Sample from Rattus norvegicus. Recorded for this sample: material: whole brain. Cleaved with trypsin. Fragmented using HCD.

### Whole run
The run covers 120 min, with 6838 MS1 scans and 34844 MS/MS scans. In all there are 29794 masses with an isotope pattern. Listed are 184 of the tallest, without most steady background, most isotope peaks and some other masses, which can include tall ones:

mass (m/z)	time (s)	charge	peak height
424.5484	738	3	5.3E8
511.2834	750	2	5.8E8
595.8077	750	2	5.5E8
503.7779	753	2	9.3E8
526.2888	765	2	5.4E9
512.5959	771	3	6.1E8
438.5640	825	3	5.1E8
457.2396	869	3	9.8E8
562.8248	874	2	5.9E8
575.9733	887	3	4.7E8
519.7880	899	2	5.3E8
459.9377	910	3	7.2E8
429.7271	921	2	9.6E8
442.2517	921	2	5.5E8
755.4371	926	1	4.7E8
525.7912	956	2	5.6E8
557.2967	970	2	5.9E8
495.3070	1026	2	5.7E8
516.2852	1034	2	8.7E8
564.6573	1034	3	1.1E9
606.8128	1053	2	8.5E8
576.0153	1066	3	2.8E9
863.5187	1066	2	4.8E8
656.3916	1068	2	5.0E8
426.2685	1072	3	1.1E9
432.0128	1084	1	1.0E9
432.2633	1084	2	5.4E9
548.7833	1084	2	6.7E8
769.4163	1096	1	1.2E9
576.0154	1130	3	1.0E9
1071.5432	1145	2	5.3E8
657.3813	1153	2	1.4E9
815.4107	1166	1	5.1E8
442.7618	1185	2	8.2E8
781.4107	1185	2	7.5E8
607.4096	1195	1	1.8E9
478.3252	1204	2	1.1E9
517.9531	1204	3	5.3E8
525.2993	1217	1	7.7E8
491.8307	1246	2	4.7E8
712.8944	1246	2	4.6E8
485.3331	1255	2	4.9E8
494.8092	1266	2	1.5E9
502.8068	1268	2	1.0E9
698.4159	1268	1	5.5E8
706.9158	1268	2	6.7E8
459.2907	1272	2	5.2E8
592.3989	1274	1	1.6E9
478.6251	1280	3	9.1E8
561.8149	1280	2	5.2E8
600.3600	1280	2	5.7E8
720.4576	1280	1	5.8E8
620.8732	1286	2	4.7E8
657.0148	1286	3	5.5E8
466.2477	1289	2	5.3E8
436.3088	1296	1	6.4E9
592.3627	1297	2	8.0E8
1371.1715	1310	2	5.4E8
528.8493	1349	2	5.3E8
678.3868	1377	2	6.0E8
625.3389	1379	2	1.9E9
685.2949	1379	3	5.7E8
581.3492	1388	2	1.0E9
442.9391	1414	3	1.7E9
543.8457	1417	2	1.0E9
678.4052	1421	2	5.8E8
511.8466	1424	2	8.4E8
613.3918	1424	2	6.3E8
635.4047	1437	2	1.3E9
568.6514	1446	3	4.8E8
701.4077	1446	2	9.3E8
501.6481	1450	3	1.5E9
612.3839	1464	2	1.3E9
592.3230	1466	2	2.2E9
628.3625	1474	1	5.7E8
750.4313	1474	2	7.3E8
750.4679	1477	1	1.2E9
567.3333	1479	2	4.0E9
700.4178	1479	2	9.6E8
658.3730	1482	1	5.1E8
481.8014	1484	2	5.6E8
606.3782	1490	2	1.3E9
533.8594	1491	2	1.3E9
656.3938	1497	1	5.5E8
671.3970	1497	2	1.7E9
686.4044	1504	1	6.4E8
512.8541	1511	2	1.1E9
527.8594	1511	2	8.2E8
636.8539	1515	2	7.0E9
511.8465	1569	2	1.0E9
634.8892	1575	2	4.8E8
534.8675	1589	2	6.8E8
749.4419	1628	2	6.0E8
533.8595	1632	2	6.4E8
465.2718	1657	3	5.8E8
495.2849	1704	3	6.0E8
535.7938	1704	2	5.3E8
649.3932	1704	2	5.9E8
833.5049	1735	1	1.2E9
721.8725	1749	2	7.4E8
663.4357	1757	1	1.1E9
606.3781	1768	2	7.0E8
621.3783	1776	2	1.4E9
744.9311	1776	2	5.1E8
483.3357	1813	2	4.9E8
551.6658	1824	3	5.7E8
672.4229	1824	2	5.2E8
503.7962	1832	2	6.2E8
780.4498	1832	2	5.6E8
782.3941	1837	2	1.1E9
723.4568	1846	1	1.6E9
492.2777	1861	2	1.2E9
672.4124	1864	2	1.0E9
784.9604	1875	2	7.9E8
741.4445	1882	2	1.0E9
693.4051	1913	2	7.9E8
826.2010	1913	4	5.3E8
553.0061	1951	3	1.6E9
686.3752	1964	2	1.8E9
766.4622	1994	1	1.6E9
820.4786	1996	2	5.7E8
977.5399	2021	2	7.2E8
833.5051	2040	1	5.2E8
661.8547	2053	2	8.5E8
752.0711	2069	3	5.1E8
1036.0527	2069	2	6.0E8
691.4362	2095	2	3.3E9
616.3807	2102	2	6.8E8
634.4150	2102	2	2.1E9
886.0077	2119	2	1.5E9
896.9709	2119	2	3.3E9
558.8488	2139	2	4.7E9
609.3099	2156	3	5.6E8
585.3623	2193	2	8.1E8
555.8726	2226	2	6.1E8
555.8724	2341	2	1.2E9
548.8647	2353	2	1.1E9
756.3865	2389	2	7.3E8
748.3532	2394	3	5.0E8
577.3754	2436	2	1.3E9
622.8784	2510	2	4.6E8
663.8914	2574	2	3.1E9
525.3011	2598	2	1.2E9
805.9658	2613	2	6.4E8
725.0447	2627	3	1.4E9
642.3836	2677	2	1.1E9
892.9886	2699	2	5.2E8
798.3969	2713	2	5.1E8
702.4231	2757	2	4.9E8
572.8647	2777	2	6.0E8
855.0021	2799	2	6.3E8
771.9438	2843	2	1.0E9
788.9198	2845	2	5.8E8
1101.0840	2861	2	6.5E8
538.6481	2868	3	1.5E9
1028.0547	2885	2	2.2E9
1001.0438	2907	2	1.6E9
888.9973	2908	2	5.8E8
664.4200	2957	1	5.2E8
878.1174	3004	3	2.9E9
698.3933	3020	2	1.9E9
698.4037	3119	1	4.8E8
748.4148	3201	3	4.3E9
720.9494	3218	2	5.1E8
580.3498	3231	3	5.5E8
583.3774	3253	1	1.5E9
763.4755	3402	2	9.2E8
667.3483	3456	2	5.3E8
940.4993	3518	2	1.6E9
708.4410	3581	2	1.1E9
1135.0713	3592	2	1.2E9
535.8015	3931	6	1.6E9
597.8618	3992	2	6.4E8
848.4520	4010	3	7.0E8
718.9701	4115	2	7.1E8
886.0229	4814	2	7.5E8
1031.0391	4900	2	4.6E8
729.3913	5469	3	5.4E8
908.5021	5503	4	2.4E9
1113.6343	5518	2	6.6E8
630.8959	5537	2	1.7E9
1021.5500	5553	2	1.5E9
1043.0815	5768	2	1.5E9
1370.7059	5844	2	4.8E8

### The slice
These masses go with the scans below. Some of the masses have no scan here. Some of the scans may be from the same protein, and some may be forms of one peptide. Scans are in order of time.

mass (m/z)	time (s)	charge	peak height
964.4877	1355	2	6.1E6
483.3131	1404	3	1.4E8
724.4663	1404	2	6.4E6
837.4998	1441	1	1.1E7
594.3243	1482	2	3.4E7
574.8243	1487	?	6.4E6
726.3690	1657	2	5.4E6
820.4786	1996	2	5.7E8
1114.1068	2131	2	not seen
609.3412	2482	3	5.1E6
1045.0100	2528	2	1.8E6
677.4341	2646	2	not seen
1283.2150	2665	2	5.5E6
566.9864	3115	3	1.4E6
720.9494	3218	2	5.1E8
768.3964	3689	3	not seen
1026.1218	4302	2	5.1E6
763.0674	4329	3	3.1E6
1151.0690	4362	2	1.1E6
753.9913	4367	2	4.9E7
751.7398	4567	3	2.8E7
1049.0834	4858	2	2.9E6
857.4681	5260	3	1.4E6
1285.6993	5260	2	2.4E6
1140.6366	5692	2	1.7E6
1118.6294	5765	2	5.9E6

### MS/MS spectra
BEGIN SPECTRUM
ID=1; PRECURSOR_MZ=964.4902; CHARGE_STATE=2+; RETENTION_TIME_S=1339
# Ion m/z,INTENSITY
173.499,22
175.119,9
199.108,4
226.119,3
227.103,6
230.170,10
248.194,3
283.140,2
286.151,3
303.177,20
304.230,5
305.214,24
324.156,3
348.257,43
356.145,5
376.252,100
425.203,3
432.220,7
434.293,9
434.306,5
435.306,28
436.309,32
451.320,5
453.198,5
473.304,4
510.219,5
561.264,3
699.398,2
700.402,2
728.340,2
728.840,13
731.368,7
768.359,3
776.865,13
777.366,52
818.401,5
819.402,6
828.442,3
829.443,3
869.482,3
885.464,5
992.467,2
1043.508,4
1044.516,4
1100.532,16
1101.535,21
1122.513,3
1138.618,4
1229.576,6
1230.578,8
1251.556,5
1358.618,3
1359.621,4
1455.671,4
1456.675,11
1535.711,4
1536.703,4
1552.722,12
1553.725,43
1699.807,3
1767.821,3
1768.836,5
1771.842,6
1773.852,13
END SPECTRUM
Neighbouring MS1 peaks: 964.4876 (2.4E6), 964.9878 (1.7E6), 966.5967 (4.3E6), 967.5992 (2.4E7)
Identified fragments: 175.12 is y1, 303.18 is y2, 432.22 is y3, 561.26 is y4, 731.37 is y6, 818.40 is y7, 1043.51 is y9, 1100.53 is y10, 1229.58 is y11, 1358.62 is y12, 1455.67 is y13, 728.34 is y13^2+, 1552.72 is y14, 776.87 is y14^2+, 376.25 is b1, 473.30 is b2, 699.40 is b4, 828.44 is b5, 885.46 is b6, 286.15 is y2-17, 768.36 is y14-17^2+, 348.26 is a1, 199.11 is int. PE-28, 226.12 is int. PQ, 227.10 is int. PE, 283.14 is int. GPQ, 324.16 is int. PPE, 356.15 is int. PEE, 453.20 is int. PPEE, 510.22 is int. PPEEG, 305.21 is whole tag, 1044.52 is y9 isotope, 1101.54 is y10 isotope, 1230.58 is y11 isotope, 1359.62 is y12 isotope
Proposed peptide: (+304.21)-APPEEGPQSGLEEQR
Conf.: confident
From: Capping protein inhibiting regulator of actin dynamics (Cracd, A0ABK0LCY4)

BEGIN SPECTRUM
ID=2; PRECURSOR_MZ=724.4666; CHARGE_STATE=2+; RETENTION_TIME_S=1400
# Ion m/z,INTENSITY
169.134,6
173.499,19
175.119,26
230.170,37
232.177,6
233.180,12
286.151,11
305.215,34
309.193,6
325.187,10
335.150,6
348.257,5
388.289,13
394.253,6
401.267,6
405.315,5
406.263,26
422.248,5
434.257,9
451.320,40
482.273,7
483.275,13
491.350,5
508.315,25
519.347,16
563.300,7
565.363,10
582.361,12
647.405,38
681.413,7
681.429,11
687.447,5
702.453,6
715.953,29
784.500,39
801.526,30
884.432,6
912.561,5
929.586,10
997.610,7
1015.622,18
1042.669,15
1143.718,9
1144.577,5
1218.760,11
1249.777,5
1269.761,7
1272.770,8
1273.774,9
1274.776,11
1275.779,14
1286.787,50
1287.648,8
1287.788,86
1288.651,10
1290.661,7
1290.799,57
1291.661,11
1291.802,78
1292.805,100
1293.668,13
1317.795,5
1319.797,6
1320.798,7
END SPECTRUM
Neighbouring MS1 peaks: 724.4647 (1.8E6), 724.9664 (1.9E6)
Identified fragments: 451.32 is y1, 801.53 is y4, 401.27 is y4^2+, 929.59 is y5, 1042.67 is y6, 406.26 is b1, 519.35 is b2, 647.41 is b3, 997.61 is b6, 687.45 is y3-17, 784.50 is y4-17, 912.56 is y5-17, 491.35 is a2, 715.95 is prec-17^2+, 305.22 is whole tag
Proposed peptide: (+304.21)-TIQPPRK(+304.21)
Conf.: probable
From: Isoform 2 of Leukocyte surface antigen CD47 (Cd47, P97829-2) (or a close relative)

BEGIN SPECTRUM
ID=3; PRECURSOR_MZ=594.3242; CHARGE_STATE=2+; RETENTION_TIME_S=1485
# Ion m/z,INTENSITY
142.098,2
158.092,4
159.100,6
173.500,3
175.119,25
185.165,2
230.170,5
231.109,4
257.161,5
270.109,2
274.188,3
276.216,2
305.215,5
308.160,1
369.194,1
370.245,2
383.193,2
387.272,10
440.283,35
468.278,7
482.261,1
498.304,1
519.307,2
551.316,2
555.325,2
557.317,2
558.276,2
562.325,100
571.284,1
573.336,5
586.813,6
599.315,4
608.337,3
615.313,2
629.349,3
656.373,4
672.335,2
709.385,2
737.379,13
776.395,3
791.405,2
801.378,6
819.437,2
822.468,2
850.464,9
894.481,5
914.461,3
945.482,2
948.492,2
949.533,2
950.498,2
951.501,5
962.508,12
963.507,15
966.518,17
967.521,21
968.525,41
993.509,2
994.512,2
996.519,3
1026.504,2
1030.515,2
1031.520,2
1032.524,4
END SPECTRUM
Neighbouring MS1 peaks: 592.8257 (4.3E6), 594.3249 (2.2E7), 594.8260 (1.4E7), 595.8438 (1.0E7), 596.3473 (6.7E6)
Identified fragments: 175.12 is y1, 274.19 is y2, 387.27 is y3, 573.34 is y5, 468.28 is b1, 615.31 is b2, 672.34 is b3, 801.38 is b4, 914.46 is b5, 158.09 is y1-17, 257.16 is y2-17, 370.25 is y3-17, 498.30 is y4-18, 555.33 is y5-18, 656.37 is y6-64, 551.32 is b2-64, 608.34 is b3-64, 737.38 is b4-64, 850.46 is b5-64, 949.53 is b6-64, 440.28 is a1, 562.33 is prec-64^2+, 305.22 is whole tag
Proposed peptide: (+304.21)-YM(+15.99)GELVR
Conf.: confident
From: Hexokinase-1 (Hk1, P05708) (or a close relative)

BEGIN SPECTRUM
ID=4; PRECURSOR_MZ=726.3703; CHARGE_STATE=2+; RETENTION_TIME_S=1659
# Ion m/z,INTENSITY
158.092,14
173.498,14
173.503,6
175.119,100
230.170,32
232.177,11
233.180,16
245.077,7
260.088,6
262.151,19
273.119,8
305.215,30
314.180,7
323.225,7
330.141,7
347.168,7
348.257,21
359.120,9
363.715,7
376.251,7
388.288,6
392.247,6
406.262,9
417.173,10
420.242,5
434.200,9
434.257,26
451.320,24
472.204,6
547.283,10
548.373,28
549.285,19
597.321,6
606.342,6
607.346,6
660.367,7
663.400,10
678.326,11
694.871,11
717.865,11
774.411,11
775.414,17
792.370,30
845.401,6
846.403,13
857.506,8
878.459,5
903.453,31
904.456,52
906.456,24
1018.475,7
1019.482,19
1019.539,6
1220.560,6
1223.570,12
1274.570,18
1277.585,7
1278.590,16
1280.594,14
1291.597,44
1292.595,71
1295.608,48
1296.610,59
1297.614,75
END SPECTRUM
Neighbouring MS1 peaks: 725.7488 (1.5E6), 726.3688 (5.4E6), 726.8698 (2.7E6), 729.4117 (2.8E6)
Identified fragments: 175.12 is y1, 347.17 is y3, 434.20 is y4, 547.28 is y5, 660.37 is y6, 774.41 is y7, 903.45 is y8, 1018.48 is y9, 434.26 is b1, 549.29 is b2, 678.33 is b3, 792.37 is b4, 158.09 is y1-17, 273.12 is y2-17, 330.14 is y3-17, 417.17 is y4-17, 406.26 is a1, 260.09 is int. SGD, 359.12 is int. DEN, 472.20 is int. DENI, 305.22 is whole tag
Proposed peptide: (+304.21)-EDENILSGDR
Conf.: confident
From: Myosin phosphatase Rho interacting protein (Mprip, A0A8I6A006)

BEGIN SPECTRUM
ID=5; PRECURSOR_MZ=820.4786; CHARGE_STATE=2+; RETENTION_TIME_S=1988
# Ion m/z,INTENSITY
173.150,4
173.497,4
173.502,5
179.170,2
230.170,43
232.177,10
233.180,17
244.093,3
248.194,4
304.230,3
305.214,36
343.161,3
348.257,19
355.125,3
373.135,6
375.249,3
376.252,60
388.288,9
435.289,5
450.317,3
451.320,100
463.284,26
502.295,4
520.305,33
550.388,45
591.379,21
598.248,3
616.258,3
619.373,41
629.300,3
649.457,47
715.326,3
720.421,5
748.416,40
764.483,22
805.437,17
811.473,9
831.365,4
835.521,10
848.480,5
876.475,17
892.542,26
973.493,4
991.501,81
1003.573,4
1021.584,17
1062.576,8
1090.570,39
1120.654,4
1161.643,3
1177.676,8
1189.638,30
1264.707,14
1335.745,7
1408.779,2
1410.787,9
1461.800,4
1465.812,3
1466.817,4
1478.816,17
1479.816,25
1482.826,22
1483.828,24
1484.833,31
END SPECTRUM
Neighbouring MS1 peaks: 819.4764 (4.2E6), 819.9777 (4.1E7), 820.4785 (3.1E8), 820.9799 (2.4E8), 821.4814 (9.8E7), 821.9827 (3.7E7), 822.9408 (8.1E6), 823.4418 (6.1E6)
Identified fragments: 451.32 is y1, 550.39 is y2, 649.46 is y3, 764.48 is y4, 835.52 is y5, 892.54 is y6, 1021.58 is y7, 1120.65 is y8, 1177.68 is y9, 1264.71 is y10, 376.25 is b1, 463.28 is b2, 520.31 is b3, 619.37 is b4, 748.42 is b5, 805.44 is b6, 876.48 is b7, 991.50 is b8, 1090.57 is b9, 1189.64 is b10, 1003.57 is y7-18, 502.30 is b3-18, 973.49 is b8-18, 348.26 is a1, 435.29 is a2, 591.38 is a4, 720.42 is a5, 848.48 is a7, 1062.58 is a9, 1161.64 is a10, 811.47 is prec-18^2+, 244.09 is int. GAD, 343.16 is int. GVEG, 373.14 is int. EGAD, 305.21 is whole tag
Proposed peptide: (+304.21)-ASGVEGADVVK(+304.21)
Conf.: confident
From: Hexokinase-1 (Hk1, P05708)

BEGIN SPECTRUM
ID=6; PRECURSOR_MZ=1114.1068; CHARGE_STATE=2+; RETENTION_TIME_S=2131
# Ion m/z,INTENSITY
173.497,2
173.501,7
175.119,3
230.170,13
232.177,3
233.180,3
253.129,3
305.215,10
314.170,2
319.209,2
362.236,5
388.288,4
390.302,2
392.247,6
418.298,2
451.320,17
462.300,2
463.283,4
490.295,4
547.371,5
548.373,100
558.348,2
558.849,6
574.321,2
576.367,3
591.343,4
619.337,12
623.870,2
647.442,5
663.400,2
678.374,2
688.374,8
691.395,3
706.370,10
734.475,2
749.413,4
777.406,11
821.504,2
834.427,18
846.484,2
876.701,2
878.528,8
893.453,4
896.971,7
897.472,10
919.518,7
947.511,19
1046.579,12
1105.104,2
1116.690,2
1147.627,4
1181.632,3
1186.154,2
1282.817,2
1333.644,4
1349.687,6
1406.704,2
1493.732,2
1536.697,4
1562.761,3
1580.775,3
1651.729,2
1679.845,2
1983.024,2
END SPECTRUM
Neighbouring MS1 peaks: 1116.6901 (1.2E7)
Identified fragments: 451.32 is y1, 548.37 is y2, 647.44 is y3, 734.48 is y4, 821.50 is y5, 878.53 is y6, 1181.63 is y9, 362.24 is b1, 490.30 is b2, 619.34 is b3, 706.37 is b4, 777.41 is b5, 834.43 is b6, 947.51 is b7, 1046.58 is b8, 1147.63 is b9, 1349.69 is b11, 1406.70 is b12, 1493.73 is b13, 1580.78 is b14, 1679.85 is b15, 1562.76 is b14-18, 462.30 is a2, 591.34 is a3, 678.37 is a4, 749.41 is a5, 919.52 is a7, 1105.10 is prec-18^2+, 305.22 is whole tag
Proposed peptide: (+304.21)-GQESAGIVTSDGSSVPK(+304.21)
Conf.: confident
From: Amidophosphoribosyltransferase (Ppat, P35433)

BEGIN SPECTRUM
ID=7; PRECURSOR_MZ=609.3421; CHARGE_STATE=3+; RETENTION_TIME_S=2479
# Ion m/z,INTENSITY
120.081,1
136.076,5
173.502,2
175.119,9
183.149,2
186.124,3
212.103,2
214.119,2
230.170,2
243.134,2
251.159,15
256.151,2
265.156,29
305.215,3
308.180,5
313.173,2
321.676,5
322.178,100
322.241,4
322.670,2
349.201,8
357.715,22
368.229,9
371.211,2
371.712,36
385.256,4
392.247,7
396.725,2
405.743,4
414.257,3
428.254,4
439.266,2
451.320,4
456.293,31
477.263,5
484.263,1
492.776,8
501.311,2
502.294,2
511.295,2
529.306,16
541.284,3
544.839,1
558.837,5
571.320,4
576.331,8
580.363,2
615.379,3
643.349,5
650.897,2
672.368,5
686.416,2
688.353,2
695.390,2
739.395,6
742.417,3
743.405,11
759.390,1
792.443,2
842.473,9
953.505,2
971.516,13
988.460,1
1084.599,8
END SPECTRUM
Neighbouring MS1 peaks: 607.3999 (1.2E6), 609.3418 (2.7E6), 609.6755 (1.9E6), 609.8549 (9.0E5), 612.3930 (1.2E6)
Identified fragments: 175.12 is y1, 385.26 is y3, 456.29 is y4, 571.32 is y5, 672.37 is y6, 743.41 is y7, 842.47 is y8, 971.52 is y9, 1084.60 is y10, 392.25 is b1, 529.31 is b2, 265.16 is b2^2+, 643.35 is b3, 322.18 is b3^2+, 742.42 is b4, 371.71 is b4^2+, 428.25 is b5^2+, 492.78 is b6^2+, 368.23 is y3-17, 439.27 is y4-17, 953.51 is y9-18, 511.30 is b2-18, 256.15 is b2-18^2+, 313.17 is b3-18^2+, 484.26 is b6-17^2+, 501.31 is a2, 186.12 is int. NV-28, 214.12 is int. NV, 243.13 is int. IE, 305.22 is whole tag
Proposed peptide: (+304.21)-SHNVIEVATDAPLR
Conf.: confident
From: PH domain leucine-rich repeat protein phosphatase 1 (Phlpp1, Q9WTR8)

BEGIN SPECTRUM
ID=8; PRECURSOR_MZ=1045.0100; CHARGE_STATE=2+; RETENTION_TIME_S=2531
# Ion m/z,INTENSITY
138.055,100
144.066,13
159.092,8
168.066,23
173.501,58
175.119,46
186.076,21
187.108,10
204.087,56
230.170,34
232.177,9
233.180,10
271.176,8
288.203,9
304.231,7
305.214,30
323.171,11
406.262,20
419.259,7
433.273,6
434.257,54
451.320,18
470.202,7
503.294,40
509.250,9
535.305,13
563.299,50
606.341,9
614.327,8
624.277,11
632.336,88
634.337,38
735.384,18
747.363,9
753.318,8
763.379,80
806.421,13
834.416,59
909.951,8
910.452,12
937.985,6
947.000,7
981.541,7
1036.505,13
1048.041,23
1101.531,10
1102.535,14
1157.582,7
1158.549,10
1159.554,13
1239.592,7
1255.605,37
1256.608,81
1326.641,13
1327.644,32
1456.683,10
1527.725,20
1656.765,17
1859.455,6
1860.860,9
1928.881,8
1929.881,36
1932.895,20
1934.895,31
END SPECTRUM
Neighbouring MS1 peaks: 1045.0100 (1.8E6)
Identified fragments: 175.12 is y1, 288.20 is y2, 503.29 is y4, 632.34 is y5, 747.36 is y6, 1101.53 is y9, 1158.55 is y10, 1255.61 is y11, 1326.64 is y12, 434.26 is b1, 563.30 is b2, 634.34 is b3, 763.38 is b4, 834.42 is b5, 271.18 is y2-17, 614.33 is y5-18, 406.26 is a1, 535.31 is a2, 606.34 is a3, 735.38 is a4, 806.42 is a5, 1036.51 is prec-17^2+, 323.17 is int. APGP, 470.20 is int. PAWD, 509.25 is int. PGPAW, 624.28 is int. PGPAWD, 159.09 is immonium W, 305.21 is whole tag, 1102.54 is y9 isotope, 1159.55 is y10 isotope
Proposed peptide: (+304.21)-EEAEAPGPAWDESQLR
Conf.: confident
From: Hypoxia inducible factor 1 subunit alpha inhibitor (Hif1an, B0BNG5)

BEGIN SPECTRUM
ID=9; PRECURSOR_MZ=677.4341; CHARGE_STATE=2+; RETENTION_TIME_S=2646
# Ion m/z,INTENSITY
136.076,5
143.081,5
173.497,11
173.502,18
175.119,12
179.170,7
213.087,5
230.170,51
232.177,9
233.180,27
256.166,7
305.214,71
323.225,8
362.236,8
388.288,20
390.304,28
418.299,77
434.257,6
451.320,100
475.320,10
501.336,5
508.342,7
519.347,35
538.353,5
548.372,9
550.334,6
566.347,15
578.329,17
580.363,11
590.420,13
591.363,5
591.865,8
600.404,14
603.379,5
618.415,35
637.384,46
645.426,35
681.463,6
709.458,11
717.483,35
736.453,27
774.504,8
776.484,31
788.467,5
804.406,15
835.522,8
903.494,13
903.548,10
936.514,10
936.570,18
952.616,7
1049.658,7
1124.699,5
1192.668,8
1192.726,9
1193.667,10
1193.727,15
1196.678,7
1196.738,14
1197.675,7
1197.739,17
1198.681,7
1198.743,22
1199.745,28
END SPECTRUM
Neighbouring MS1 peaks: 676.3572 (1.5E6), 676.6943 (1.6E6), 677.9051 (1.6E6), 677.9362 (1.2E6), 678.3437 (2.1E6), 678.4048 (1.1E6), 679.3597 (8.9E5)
Identified fragments: 451.32 is y1, 580.36 is y2, 637.38 is y3, 736.45 is y4, 835.52 is y5, 936.57 is y6, 418.30 is b1, 519.35 is b2, 618.42 is b3, 717.48 is b4, 774.50 is b5, 903.55 is b6, 501.34 is b2-18, 600.40 is b3-18, 390.30 is a1, 590.42 is a3, 256.17 is int. VVG, 305.21 is whole tag
Proposed peptide: (+304.21)-LTVVGEK(+304.21)
Conf.: confident
From: ASH2 like histone lysine methyltransferase complex subunit (Ash2l, A0A0G2JT90)

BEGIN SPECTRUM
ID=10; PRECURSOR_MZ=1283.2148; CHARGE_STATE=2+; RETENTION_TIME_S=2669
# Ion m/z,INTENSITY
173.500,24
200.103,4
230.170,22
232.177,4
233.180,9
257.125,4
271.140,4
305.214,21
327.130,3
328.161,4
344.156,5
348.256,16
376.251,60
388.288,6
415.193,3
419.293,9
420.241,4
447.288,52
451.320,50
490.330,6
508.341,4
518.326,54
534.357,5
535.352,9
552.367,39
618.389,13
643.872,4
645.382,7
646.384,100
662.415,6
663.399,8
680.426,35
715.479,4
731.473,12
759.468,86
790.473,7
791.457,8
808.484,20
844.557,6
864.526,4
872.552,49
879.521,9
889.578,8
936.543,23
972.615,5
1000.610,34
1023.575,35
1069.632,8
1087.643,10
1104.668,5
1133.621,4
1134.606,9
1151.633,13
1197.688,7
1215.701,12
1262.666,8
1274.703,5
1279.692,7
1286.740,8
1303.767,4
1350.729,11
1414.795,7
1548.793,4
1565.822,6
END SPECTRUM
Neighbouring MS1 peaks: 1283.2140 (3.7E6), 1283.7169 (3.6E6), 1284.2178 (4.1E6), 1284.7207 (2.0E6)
Identified fragments: 451.32 is y1, 552.37 is y2, 680.43 is y3, 808.48 is y4, 879.52 is y5, 936.54 is y6, 1023.58 is y7, 1151.63 is y8, 1279.69 is y9, 1350.73 is y10, 1565.82 is y12, 376.25 is b1, 447.29 is b2, 518.33 is b3, 646.38 is b4, 759.47 is b5, 872.55 is b6, 1000.61 is b7, 1087.64 is b8, 1215.70 is b9, 1286.74 is b10, 1414.80 is b11, 534.36 is y2-18, 662.42 is y3-18, 663.40 is y3-17, 790.47 is y4-18, 791.46 is y4-17, 1133.62 is y8-18, 1134.61 is y8-17, 1262.67 is y9-17, 1548.79 is y12-17, 1069.63 is b8-18, 1197.69 is b9-18, 348.26 is a1, 419.29 is a2, 490.33 is a3, 618.39 is a4, 731.47 is a5, 844.56 is a6, 972.62 is a7, 1274.70 is prec-17^2+, 200.10 is int. AQ, 257.13 is int. QQ, 271.14 is int. AAQ, 328.16 is int. QAQ, 344.16 is int. QSQ, 415.19 is int. QSQA, 305.21 is whole tag
Proposed peptide: (+304.21)-AAAQLLQSQAQQSGAQQTK(+304.21)
Conf.: confident
From: Septin-11 (Septin11, B3GNI6)

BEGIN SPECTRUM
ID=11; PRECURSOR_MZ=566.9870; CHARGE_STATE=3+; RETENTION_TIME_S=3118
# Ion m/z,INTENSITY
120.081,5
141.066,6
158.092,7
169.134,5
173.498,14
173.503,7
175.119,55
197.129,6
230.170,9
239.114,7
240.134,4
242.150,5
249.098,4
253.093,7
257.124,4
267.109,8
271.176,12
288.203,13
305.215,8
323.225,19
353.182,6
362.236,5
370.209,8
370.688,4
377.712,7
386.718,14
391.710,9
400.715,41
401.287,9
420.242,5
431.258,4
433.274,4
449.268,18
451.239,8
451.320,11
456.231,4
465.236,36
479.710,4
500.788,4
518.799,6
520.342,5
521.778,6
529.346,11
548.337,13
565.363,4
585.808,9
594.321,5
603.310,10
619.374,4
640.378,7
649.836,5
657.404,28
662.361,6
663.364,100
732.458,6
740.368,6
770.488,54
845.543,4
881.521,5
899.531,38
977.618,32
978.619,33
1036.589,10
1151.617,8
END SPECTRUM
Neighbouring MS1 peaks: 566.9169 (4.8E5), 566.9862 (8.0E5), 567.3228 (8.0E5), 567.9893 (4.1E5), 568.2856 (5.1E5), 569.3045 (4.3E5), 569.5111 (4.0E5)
Identified fragments: 175.12 is y1, 288.20 is y2, 401.29 is y3, 529.35 is y4, 657.40 is y5, 770.49 is y6, 899.53 is y7, 1036.59 is y8, 518.80 is y8^2+, 1151.62 is y9, 362.24 is b1, 449.27 is b2, 548.34 is b3, 663.36 is b4, 400.72 is b5^2+, 465.24 is b6^2+, 521.78 is b7^2+, 585.81 is b8^2+, 649.84 is b9^2+, 158.09 is y1-17, 271.18 is y2-17, 640.38 is y5-17, 881.52 is y7-18, 431.26 is b2-18, 391.71 is b5-18^2+, 456.23 is b6-18^2+, 520.34 is a3, 239.11 is int. HE-28, 242.15 is int. LQ, 249.10 is int. HE-18, 253.09 is int. DH, 257.12 is int. QQ, 267.11 is int. HE, 370.21 is int. LQQ, 305.22 is whole tag
Proposed peptide: (+304.21)-GSVDHELQQIIR
Conf.: confident
From: Membrane-associated guanylate kinase, WW and PDZ domain-containing protein 2 (Magi2, O88382)

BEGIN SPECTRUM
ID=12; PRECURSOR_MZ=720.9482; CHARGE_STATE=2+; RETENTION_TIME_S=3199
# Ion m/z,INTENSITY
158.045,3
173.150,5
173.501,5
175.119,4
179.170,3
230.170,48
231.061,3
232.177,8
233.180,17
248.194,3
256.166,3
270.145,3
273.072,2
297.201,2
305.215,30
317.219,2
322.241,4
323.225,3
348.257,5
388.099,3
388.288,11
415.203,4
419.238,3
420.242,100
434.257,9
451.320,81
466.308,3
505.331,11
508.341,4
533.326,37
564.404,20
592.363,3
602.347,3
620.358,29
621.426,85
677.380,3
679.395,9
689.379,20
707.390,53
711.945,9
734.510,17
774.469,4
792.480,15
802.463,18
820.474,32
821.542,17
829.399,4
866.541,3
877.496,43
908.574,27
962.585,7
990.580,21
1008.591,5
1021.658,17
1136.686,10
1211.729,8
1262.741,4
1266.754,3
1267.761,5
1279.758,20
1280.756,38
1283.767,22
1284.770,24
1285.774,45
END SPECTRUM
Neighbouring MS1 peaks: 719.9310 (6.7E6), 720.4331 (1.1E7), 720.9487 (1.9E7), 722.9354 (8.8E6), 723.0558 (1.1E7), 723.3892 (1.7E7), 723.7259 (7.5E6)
Identified fragments: 451.32 is y1, 564.40 is y2, 621.43 is y3, 734.51 is y4, 821.54 is y5, 908.57 is y6, 1021.66 is y7, 420.24 is b1, 533.33 is b2, 620.36 is b3, 707.39 is b4, 820.47 is b5, 877.50 is b6, 990.58 is b7, 602.35 is b3-18, 689.38 is b4-18, 802.46 is b5-18, 505.33 is a2, 592.36 is a3, 679.40 is a4, 792.48 is a5, 962.59 is a7, 711.95 is prec-18^2+, 305.22 is whole tag
Proposed peptide: (+304.21)-DISSIGLK(+304.21)
Conf.: confident
From: Cullin-associated NEDD8-dissociated protein 1 (Cand1, P97536)

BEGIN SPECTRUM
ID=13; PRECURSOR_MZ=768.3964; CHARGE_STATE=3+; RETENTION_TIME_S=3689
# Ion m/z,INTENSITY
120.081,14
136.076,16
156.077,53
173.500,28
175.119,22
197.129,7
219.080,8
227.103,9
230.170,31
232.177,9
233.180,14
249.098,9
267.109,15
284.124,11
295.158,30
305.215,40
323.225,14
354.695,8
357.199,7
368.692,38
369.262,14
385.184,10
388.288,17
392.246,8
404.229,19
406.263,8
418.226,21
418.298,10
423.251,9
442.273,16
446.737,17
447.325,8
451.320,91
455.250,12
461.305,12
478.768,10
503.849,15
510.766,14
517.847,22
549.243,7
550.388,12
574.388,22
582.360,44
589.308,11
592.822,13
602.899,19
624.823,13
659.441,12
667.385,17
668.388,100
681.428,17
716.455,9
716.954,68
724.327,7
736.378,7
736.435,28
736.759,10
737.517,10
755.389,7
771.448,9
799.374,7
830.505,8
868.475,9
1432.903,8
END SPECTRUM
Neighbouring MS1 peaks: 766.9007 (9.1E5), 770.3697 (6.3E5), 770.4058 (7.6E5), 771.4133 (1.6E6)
Identified fragments: 451.32 is y1, 582.36 is y2, 681.43 is y3, 442.27 is b1, 589.31 is b2, 295.16 is b2^2+, 736.38 is b3, 368.69 is b3^2+, 418.23 is b4^2+, 446.74 is b5^2+, 510.77 is b6^2+, 624.82 is b8^2+, 771.45 is b4-64, 120.08 is immonium F, 305.22 is whole tag
Proposed peptide: (+304.21)-HM(+15.99)FVGQIDMDQVMK(+304.21)
Conf.: confident
From: Phospholipase ABHD3 (Abhd3, D4A3D4)

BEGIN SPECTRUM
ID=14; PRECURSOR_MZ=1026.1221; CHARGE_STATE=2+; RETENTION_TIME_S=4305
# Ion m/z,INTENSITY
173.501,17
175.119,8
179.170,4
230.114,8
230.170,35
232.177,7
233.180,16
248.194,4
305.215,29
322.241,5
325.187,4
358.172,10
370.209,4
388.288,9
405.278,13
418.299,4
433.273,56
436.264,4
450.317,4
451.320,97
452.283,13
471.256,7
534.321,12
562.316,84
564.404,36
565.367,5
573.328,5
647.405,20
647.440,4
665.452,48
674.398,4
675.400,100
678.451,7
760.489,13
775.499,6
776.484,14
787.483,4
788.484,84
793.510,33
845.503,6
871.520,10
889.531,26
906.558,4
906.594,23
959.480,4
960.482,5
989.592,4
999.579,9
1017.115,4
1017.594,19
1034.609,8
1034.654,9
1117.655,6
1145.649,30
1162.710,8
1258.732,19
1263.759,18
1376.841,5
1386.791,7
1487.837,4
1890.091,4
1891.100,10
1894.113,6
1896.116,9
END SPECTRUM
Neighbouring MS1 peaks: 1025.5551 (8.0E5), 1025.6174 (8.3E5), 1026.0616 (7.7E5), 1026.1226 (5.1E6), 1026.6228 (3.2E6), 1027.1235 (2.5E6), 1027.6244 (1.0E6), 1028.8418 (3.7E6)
Identified fragments: 451.32 is y1, 564.40 is y2, 665.45 is y3, 793.51 is y4, 906.59 is y5, 1034.65 is y6, 1162.71 is y7, 1263.76 is y8, 1376.84 is y9, 433.27 is b1, 562.32 is b2, 675.40 is b3, 788.48 is b4, 889.53 is b5, 1017.59 is b6, 1145.65 is b7, 1258.73 is b8, 1386.79 is b9, 1487.84 is b10, 647.44 is y3-18, 775.50 is y4-18, 776.48 is y4-17, 871.52 is b5-18, 999.58 is b6-18, 405.28 is a1, 534.32 is a2, 647.41 is a3, 760.49 is a4, 989.59 is a6, 1117.66 is a7, 1017.12 is prec-18^2+, 230.11 is int. TQ, 358.17 is int. TQQ, 370.21 is int. QQI, 471.26 is int. ITQQ, 305.22 is whole tag
Proposed peptide: (+304.21)-QELITQQIQTLK(+304.21)
Conf.: confident
From: Myosin phosphatase Rho interacting protein (Mprip, A0A8I6A006)

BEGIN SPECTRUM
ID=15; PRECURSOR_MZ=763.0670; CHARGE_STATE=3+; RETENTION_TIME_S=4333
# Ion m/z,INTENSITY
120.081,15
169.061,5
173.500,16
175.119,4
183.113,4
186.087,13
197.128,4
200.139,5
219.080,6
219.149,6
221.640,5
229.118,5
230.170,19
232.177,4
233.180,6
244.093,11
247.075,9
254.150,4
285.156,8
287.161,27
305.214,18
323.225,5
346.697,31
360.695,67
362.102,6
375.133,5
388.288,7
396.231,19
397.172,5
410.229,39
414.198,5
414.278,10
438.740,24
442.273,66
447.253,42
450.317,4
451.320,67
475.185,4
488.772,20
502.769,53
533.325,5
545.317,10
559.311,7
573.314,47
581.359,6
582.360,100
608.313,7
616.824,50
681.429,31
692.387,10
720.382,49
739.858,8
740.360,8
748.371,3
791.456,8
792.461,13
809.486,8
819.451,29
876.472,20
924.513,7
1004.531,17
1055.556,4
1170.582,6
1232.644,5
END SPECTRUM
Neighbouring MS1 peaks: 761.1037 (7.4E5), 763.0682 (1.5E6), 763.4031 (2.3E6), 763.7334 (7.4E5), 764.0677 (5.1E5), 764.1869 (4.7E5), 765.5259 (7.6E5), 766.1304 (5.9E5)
Against scan 13, the neutral mass is about 15.99 Da lighter. Shared peaks include scan 13's b1, y1, y2 and y3. Shifted by that mass, divided by the ion's charge: that scan's b2 to 573.31, b2^2+ to 287.16, b3 to 720.38, b3^2+ to 360.70, b4^2+ to 410.23.
Identified fragments: 451.32 is y1, 582.36 is y2, 681.43 is y3, 809.49 is y4, 924.51 is y5, 1055.56 is y6, 1170.58 is y7, 442.27 is b1, 221.64 is b1^2+, 573.31 is b2, 287.16 is b2^2+, 720.38 is b3, 360.70 is b3^2+, 819.45 is b4, 410.23 is b4^2+, 876.47 is b5, 438.74 is b5^2+, 1004.53 is b6, 502.77 is b6^2+, 559.31 is b7^2+, 1232.64 is b8, 616.82 is b8^2+, 739.86 is b10^2+, 792.46 is y4-17, 608.31 is b8-17^2+, 414.28 is a1, 545.32 is a2, 692.39 is a3, 791.46 is a4, 186.09 is int. GQ, 219.08 is int. DM-28, 229.12 is int. ID, 244.09 is int. DQ, 247.08 is int. DM, 285.16 is int. VGQ, 362.10 is int. DMD, 375.13 is int. MDQ, 414.20 is int. GQID, 475.19 is int. IDMD, 120.08 is immonium F, 305.21 is whole tag, 740.36 is b10^2+ isotope
Proposed peptide: (+304.21)-HMFVGQIDMDQVMK(+304.21)
Conf.: confident
From: Phospholipase ABHD3 (Abhd3, D4A3D4)

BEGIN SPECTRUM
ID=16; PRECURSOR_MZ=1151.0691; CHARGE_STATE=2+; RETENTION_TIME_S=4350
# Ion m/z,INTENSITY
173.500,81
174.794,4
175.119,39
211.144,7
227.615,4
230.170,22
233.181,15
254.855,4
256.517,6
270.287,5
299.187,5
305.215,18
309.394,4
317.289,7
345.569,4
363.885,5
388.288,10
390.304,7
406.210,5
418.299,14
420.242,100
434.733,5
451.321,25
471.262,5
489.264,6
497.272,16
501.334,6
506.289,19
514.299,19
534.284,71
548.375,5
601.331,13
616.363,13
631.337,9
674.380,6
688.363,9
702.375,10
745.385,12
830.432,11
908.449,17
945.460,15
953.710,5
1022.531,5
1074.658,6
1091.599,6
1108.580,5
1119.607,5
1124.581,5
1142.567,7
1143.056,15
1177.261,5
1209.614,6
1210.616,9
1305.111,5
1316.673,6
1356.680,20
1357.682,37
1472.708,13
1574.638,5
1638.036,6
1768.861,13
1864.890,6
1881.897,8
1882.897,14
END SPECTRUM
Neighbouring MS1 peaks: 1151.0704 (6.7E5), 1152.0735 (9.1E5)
Identified fragments: 175.12 is y1, 514.30 is y4, 601.33 is y5, 688.36 is y6, 745.39 is y7, 908.45 is y8, 1209.61 is y11, 1356.68 is y12, 1881.90 is y17, 420.24 is b1, 534.28 is b2, 631.34 is b3, 702.38 is b4, 830.43 is b5, 945.46 is b6, 497.27 is y4-17, 506.29 is a2, 674.38 is a4, 1142.57 is prec-17^2+, 211.14 is int. PL, 305.22 is whole tag, 1210.62 is y11 isotope, 1882.90 is y17 isotope
Proposed peptide: (+304.21)-DNPAQDFSTLYGSSPLER
Conf.: confident
From: Mediator of RNA polymerase II transcription subunit 1 (Med1, D3ZRN2)

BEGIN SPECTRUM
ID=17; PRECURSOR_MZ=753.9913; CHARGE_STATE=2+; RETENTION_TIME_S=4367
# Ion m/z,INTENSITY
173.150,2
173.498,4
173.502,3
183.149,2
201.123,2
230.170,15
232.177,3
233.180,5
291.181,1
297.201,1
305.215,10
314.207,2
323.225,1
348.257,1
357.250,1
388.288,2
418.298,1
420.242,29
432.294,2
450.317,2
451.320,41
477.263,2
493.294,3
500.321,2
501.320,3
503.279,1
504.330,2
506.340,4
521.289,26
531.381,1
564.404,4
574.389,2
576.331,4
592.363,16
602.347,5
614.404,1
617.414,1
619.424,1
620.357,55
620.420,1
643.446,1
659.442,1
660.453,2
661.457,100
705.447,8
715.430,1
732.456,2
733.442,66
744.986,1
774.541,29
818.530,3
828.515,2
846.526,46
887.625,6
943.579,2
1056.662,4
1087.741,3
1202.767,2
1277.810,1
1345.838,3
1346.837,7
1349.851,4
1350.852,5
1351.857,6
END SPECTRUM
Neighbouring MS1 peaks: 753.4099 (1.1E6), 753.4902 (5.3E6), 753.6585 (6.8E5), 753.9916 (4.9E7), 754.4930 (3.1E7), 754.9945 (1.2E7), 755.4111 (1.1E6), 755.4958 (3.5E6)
Identified fragments: 451.32 is y1, 564.40 is y2, 661.46 is y3, 774.54 is y4, 887.63 is y5, 1087.74 is y7, 420.24 is b1, 521.29 is b2, 620.36 is b3, 733.44 is b4, 846.53 is b5, 943.58 is b6, 1056.66 is b7, 643.45 is y3-18, 503.28 is b2-18, 602.35 is b3-18, 715.43 is b4-18, 828.52 is b5-18, 493.29 is a2, 592.36 is a3, 705.45 is a4, 818.53 is a5, 744.99 is prec-18^2+, 201.12 is int. TV, 314.21 is int. TVI, 305.22 is whole tag
Proposed peptide: (+304.21)-DTVILPIK(+304.21)
Conf.: confident
From: Outer mitochondrial transmembrane helix translocase (Atad1, Q505J9)

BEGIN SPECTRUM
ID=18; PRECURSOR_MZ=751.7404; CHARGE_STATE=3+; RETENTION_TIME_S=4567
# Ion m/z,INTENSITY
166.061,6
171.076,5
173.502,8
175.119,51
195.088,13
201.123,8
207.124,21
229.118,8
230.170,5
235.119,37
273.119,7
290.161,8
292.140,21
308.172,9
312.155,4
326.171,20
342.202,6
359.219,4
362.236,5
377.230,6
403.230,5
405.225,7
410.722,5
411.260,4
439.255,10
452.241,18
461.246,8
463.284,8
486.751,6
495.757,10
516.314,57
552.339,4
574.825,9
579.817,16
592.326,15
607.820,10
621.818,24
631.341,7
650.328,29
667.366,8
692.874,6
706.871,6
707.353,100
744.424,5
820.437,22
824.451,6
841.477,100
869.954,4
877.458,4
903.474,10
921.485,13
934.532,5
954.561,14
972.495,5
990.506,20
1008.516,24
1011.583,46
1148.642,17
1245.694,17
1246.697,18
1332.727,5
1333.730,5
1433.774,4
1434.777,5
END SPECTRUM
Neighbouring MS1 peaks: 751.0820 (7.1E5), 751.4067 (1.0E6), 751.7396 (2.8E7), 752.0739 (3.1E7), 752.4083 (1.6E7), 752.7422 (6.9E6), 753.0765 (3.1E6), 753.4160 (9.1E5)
Identified fragments: 175.12 is y1, 403.23 is y3, 516.31 is y4, 631.34 is y5, 744.42 is y6, 841.48 is y7, 954.56 is y8, 1011.58 is y9, 1148.64 is y10, 574.83 is y10^2+, 1245.69 is y11, 1332.73 is y12, 1433.77 is y13, 362.24 is b1, 463.28 is b2, 592.33 is b3, 707.35 is b4, 820.44 is b5, 921.49 is b6, 1008.52 is b7, 621.82 is b9^2+, 650.33 is b10^2+, 706.87 is b11^2+, 273.12 is y2-17, 824.45 is y7-17, 903.47 is b6-18, 990.51 is b7-18, 195.09 is int. HG, 201.12 is int. DI-28, 207.12 is int. PH-28, 229.12 is int. DI, 235.12 is int. PH, 292.14 is int. PHG, 308.17 is int. HGI, 326.17 is int. PLD, 342.20 is int. LDL, 405.23 is int. PHGI, 439.26 is int. IPLD, 552.34 is int. PLDLL, 667.37 is int. PLDLLD, 1246.70 is y11 isotope, 1333.73 is y12 isotope, 1434.78 is y13 isotope
Proposed peptide: (+304.21)-GTEDITSPHGIPLDLLDR
Conf.: confident
From: RuvB-like 1 (Ruvbl1, P60123)

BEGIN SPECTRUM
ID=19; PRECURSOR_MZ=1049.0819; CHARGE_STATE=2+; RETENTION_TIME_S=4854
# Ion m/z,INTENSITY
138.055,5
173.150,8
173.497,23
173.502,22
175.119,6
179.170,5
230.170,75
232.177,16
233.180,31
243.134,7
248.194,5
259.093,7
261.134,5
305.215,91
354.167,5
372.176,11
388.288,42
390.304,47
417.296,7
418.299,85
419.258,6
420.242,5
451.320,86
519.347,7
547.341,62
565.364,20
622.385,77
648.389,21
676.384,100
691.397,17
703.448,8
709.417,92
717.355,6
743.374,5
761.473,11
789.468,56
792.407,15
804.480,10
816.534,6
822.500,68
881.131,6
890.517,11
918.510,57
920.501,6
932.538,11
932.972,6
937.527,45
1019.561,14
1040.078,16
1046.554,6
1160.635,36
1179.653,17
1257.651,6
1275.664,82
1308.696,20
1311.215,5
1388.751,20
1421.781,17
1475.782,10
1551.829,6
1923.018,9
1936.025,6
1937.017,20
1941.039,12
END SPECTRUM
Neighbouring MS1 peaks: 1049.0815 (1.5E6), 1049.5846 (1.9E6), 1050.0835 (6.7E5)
Identified fragments: 451.32 is y1, 565.36 is y2, 622.39 is y3, 709.42 is y4, 822.50 is y5, 937.53 is y6, 1179.65 is y8, 1308.70 is y9, 1421.78 is y10, 418.30 is b1, 547.34 is b2, 676.38 is b3, 789.47 is b4, 918.51 is b5, 1160.64 is b7, 1275.66 is b8, 1388.75 is b9, 1475.78 is b10, 920.50 is y6-17, 1257.65 is b8-18, 390.30 is a1, 519.35 is a2, 648.39 is a3, 761.47 is a4, 890.52 is a5, 1040.08 is prec-18^2+, 243.13 is int. EL, 259.09 is int. EE, 354.17 is int. EEL-18, 372.18 is int. EEL, 305.22 is whole tag
Proposed peptide: (+304.21)-LEELEEIDISGNK(+304.21)
Conf.: confident
From: PH domain leucine-rich repeat protein phosphatase 1 (Phlpp1, Q9WTR8)

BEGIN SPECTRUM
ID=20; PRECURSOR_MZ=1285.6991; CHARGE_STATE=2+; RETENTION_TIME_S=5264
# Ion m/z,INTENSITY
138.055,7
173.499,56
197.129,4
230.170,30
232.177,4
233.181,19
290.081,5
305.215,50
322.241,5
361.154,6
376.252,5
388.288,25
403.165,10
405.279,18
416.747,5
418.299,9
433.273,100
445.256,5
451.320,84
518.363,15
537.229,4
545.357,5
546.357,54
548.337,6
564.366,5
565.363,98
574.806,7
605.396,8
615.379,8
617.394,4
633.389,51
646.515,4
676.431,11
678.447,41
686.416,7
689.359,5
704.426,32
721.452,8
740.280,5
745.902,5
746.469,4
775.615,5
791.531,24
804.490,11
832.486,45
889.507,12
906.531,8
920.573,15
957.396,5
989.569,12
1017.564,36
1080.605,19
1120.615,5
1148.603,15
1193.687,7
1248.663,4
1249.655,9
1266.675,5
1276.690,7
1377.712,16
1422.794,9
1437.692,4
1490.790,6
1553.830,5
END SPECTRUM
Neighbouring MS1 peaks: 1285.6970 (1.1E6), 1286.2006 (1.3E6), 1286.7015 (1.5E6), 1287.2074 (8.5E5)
Identified fragments: 451.32 is y1, 565.36 is y2, 678.45 is y3, 791.53 is y4, 920.57 is y5, 1080.61 is y6, 1193.69 is y7, 1422.79 is y9, 1553.83 is y10, 433.27 is b1, 546.36 is b2, 633.39 is b3, 704.43 is b4, 832.49 is b5, 889.51 is b6, 1017.56 is b7, 1148.60 is b8, 1249.66 is b9, 1377.71 is b10, 1490.79 is b11, 548.34 is y2-17, 615.38 is b3-18, 686.42 is b4-18, 405.28 is a1, 518.36 is a2, 605.40 is a3, 676.43 is a4, 804.49 is a5, 989.57 is a7, 1120.62 is a8, 1276.69 is prec-18^2+, 290.08 is int. C(+57.02)E, 361.15 is int. QMT, 403.17 is int. LC(+57.02)E, 305.22 is whole tag
Proposed peptide: (+304.21)-QLSAQGQMTQLC(+57.02)ELINK(+304.21)
Conf.: confident
From: COP9 signalosome complex subunit 3 (Cops3, Q68FW9)

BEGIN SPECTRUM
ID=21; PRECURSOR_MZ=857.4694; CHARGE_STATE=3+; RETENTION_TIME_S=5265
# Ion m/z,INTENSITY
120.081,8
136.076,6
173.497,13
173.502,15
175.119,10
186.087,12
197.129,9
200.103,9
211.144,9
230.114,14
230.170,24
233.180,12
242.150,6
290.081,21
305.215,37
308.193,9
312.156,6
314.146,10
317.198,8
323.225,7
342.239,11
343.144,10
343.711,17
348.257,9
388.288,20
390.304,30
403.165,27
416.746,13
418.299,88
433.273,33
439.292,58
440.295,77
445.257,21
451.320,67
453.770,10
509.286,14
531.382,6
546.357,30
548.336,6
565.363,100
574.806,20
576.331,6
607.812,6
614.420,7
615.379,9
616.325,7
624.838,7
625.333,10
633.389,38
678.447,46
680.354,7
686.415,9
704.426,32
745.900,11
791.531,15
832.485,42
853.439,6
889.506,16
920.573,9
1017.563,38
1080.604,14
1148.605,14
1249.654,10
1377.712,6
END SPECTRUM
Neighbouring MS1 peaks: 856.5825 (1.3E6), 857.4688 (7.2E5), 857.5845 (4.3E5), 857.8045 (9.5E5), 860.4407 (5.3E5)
Same neutral mass as scan 20, in a different charge state and at about the same time. Shared peaks include scan 20's b9, b10, y1, y2, y3, y4, y5 and y6.
Identified fragments: 451.32 is y1, 565.36 is y2, 678.45 is y3, 791.53 is y4, 920.57 is y5, 1080.60 is y6, 433.27 is b1, 546.36 is b2, 633.39 is b3, 704.43 is b4, 832.49 is b5, 889.51 is b6, 1017.56 is b7, 1148.61 is b8, 1249.65 is b9, 1377.71 is b10, 548.34 is y2-17, 615.38 is b3-18, 686.42 is b4-18, 186.09 is int. QG, 200.10 is int. AQ, 230.11 is int. TQ, 242.15 is int. QL, 290.08 is int. C(+57.02)E, 314.15 is int. QGQ, 403.17 is int. LC(+57.02)E, 305.22 is whole tag
Proposed peptide: (+304.21)-QLSAQGQMTQLC(+57.02)ELINK(+304.21)
Conf.: confident
From: COP9 signalosome complex subunit 3 (Cops3, Q68FW9)

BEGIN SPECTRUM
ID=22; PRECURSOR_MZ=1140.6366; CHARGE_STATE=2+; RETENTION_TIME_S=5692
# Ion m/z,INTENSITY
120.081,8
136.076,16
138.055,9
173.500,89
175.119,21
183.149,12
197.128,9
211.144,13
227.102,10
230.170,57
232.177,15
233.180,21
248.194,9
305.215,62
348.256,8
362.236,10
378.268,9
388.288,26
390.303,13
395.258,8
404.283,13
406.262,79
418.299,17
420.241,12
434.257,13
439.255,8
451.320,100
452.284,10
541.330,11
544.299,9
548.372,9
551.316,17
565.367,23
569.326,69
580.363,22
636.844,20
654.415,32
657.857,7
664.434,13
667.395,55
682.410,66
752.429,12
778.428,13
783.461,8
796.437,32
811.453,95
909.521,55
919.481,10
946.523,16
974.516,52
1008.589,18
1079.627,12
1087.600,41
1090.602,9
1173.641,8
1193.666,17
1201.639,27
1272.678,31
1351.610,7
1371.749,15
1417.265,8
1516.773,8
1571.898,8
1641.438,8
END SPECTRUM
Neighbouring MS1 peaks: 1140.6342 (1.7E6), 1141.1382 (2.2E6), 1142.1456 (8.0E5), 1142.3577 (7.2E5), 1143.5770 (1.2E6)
Identified fragments: 451.32 is y1, 580.36 is y2, 667.40 is y3, 796.44 is y4, 909.52 is y5, 1008.59 is y6, 1079.63 is y7, 1193.67 is y8, 406.26 is b1, 569.33 is b2, 682.41 is b3, 811.45 is b4, 974.52 is b5, 1087.60 is b6, 1201.64 is b7, 1272.68 is b8, 1371.75 is b9, 778.43 is y4-18, 551.32 is b2-18, 378.27 is a1, 541.33 is a2, 654.42 is a3, 783.46 is a4, 946.52 is a5, 1173.64 is a7, 136.08 is immonium Y, 305.22 is whole tag
Proposed peptide: (+304.21)-TYIEYLNAVIESEK(+304.21)
Conf.: confident
From: Agrin (Agrn, A0ABK0LCI1)

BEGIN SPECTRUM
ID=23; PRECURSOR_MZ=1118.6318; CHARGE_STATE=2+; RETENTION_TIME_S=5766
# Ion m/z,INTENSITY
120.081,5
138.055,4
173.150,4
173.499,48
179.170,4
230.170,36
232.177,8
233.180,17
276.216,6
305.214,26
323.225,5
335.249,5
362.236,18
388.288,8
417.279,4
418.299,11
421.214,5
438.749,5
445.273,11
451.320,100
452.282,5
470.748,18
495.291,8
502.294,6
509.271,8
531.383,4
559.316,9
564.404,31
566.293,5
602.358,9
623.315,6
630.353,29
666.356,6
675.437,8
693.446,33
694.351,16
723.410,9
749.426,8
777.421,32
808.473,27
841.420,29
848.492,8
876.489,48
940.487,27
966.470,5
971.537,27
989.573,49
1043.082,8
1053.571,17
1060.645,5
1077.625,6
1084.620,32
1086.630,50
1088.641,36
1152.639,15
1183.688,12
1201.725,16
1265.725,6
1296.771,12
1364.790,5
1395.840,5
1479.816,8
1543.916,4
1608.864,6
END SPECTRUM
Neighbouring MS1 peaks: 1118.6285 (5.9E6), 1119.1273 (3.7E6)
Identified fragments: 451.32 is y1, 564.40 is y2, 693.45 is y3, 808.47 is y4, 971.54 is y5, 1084.62 is y6, 1183.69 is y7, 1296.77 is y8, 1395.84 is y9, 362.24 is b1, 509.27 is b2, 566.29 is b3, 623.32 is b4, 694.35 is b5, 841.42 is b6, 940.49 is b7, 1053.57 is b8, 1152.64 is b9, 1265.73 is b10, 675.44 is y3-18, 445.27 is b2-64, 502.29 is b3-64, 559.32 is b4-64, 630.35 is b5-64, 777.42 is b6-64, 876.49 is b7-64, 989.57 is b8-64, 1088.64 is b9-64, 1201.73 is b10-64, 1364.79 is b11-64, 1479.82 is b12-64, 1608.86 is b13-64, 666.36 is a5, 1086.63 is prec-64^2+, 120.08 is immonium F, 305.21 is whole tag
Proposed peptide: (+304.21)-GM(+15.99)GGAFVLVLYDEIK(+304.21)
Conf.: confident
From: ADP/ATP translocase 2 (Slc25a5, Q09073) (or a close relative)

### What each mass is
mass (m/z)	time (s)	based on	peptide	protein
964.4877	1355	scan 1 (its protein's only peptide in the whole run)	(+304.21)-APPEEGPQSGLEEQR	Cracd (rests on one peptide)
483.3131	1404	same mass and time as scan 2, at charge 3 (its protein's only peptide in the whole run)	(+304.21)-TIQPPRK(+304.21)	Cd47 (or a close relative) (rests on one peptide)
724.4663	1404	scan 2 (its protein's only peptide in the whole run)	(+304.21)-TIQPPRK(+304.21)	Cd47 (or a close relative) (rests on one peptide)
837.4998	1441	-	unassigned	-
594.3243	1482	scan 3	(+304.21)-YM(+15.99)GELVR	Hk1 (or a close relative)
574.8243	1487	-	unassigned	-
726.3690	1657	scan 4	(+304.21)-EDENILSGDR	Mprip
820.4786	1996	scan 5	(+304.21)-ASGVEGADVVK(+304.21)	Hk1
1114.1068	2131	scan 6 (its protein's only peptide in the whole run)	(+304.21)-GQESAGIVTSDGSSVPK(+304.21)	Ppat (rests on one peptide)
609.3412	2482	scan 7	(+304.21)-SHNVIEVATDAPLR	Phlpp1
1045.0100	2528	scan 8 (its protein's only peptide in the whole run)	(+304.21)-EEAEAPGPAWDESQLR	Hif1an (rests on one peptide)
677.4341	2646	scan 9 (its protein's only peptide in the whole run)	(+304.21)-LTVVGEK(+304.21)	Ash2l (rests on one peptide)
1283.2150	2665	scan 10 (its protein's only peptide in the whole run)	(+304.21)-AAAQLLQSQAQQSGAQQTK(+304.21)	Septin11 (rests on one peptide)
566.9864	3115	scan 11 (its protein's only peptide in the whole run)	(+304.21)-GSVDHELQQIIR	Magi2 (rests on one peptide)
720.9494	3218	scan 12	(+304.21)-DISSIGLK(+304.21)	Cand1
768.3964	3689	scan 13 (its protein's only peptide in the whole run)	(+304.21)-HM(+15.99)FVGQIDMDQVMK(+304.21)	Abhd3 (rests on one peptide)
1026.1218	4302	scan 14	(+304.21)-QELITQQIQTLK(+304.21)	Mprip
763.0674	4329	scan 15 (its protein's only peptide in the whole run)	(+304.21)-HMFVGQIDMDQVMK(+304.21)	Abhd3 (rests on one peptide)
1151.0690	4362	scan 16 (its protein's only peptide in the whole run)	(+304.21)-DNPAQDFSTLYGSSPLER	Med1 (rests on one peptide)
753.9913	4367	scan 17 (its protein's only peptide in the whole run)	(+304.21)-DTVILPIK(+304.21)	Atad1 (rests on one peptide)
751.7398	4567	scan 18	(+304.21)-GTEDITSPHGIPLDLLDR	Ruvbl1
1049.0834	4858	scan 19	(+304.21)-LEELEEIDISGNK(+304.21)	Phlpp1
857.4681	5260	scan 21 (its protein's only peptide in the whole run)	(+304.21)-QLSAQGQMTQLC(+57.02)ELINK(+304.21)	Cops3 (rests on one peptide)
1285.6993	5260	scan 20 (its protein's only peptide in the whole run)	(+304.21)-QLSAQGQMTQLC(+57.02)ELINK(+304.21)	Cops3 (rests on one peptide)
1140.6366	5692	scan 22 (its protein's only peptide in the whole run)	(+304.21)-TYIEYLNAVIESEK(+304.21)	Agrn (rests on one peptide)
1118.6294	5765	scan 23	(+304.21)-GM(+15.99)GGAFVLVLYDEIK(+304.21)	Slc25a5 (or a close relative)

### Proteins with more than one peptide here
- Scans 3 and 5: 2 peptides of Hexokinase-1 (Hk1, P05708). These scans cover residues 177-187 and 301-307 of its 918 residues. 1 of the peptides could also come from a close relative.
- Scans 4 and 14: 2 peptides of Myosin phosphatase Rho interacting protein (Mprip, A0A8I6A006). These scans cover residues 251-260 and 756-767 of its 2296 residues.
- Scans 7 and 19: 2 peptides of PH domain leucine-rich repeat protein phosphatase 1 (Phlpp1, Q9WTR8). These scans cover residues 1022-1034 and 1596-1609 of its 1696 residues.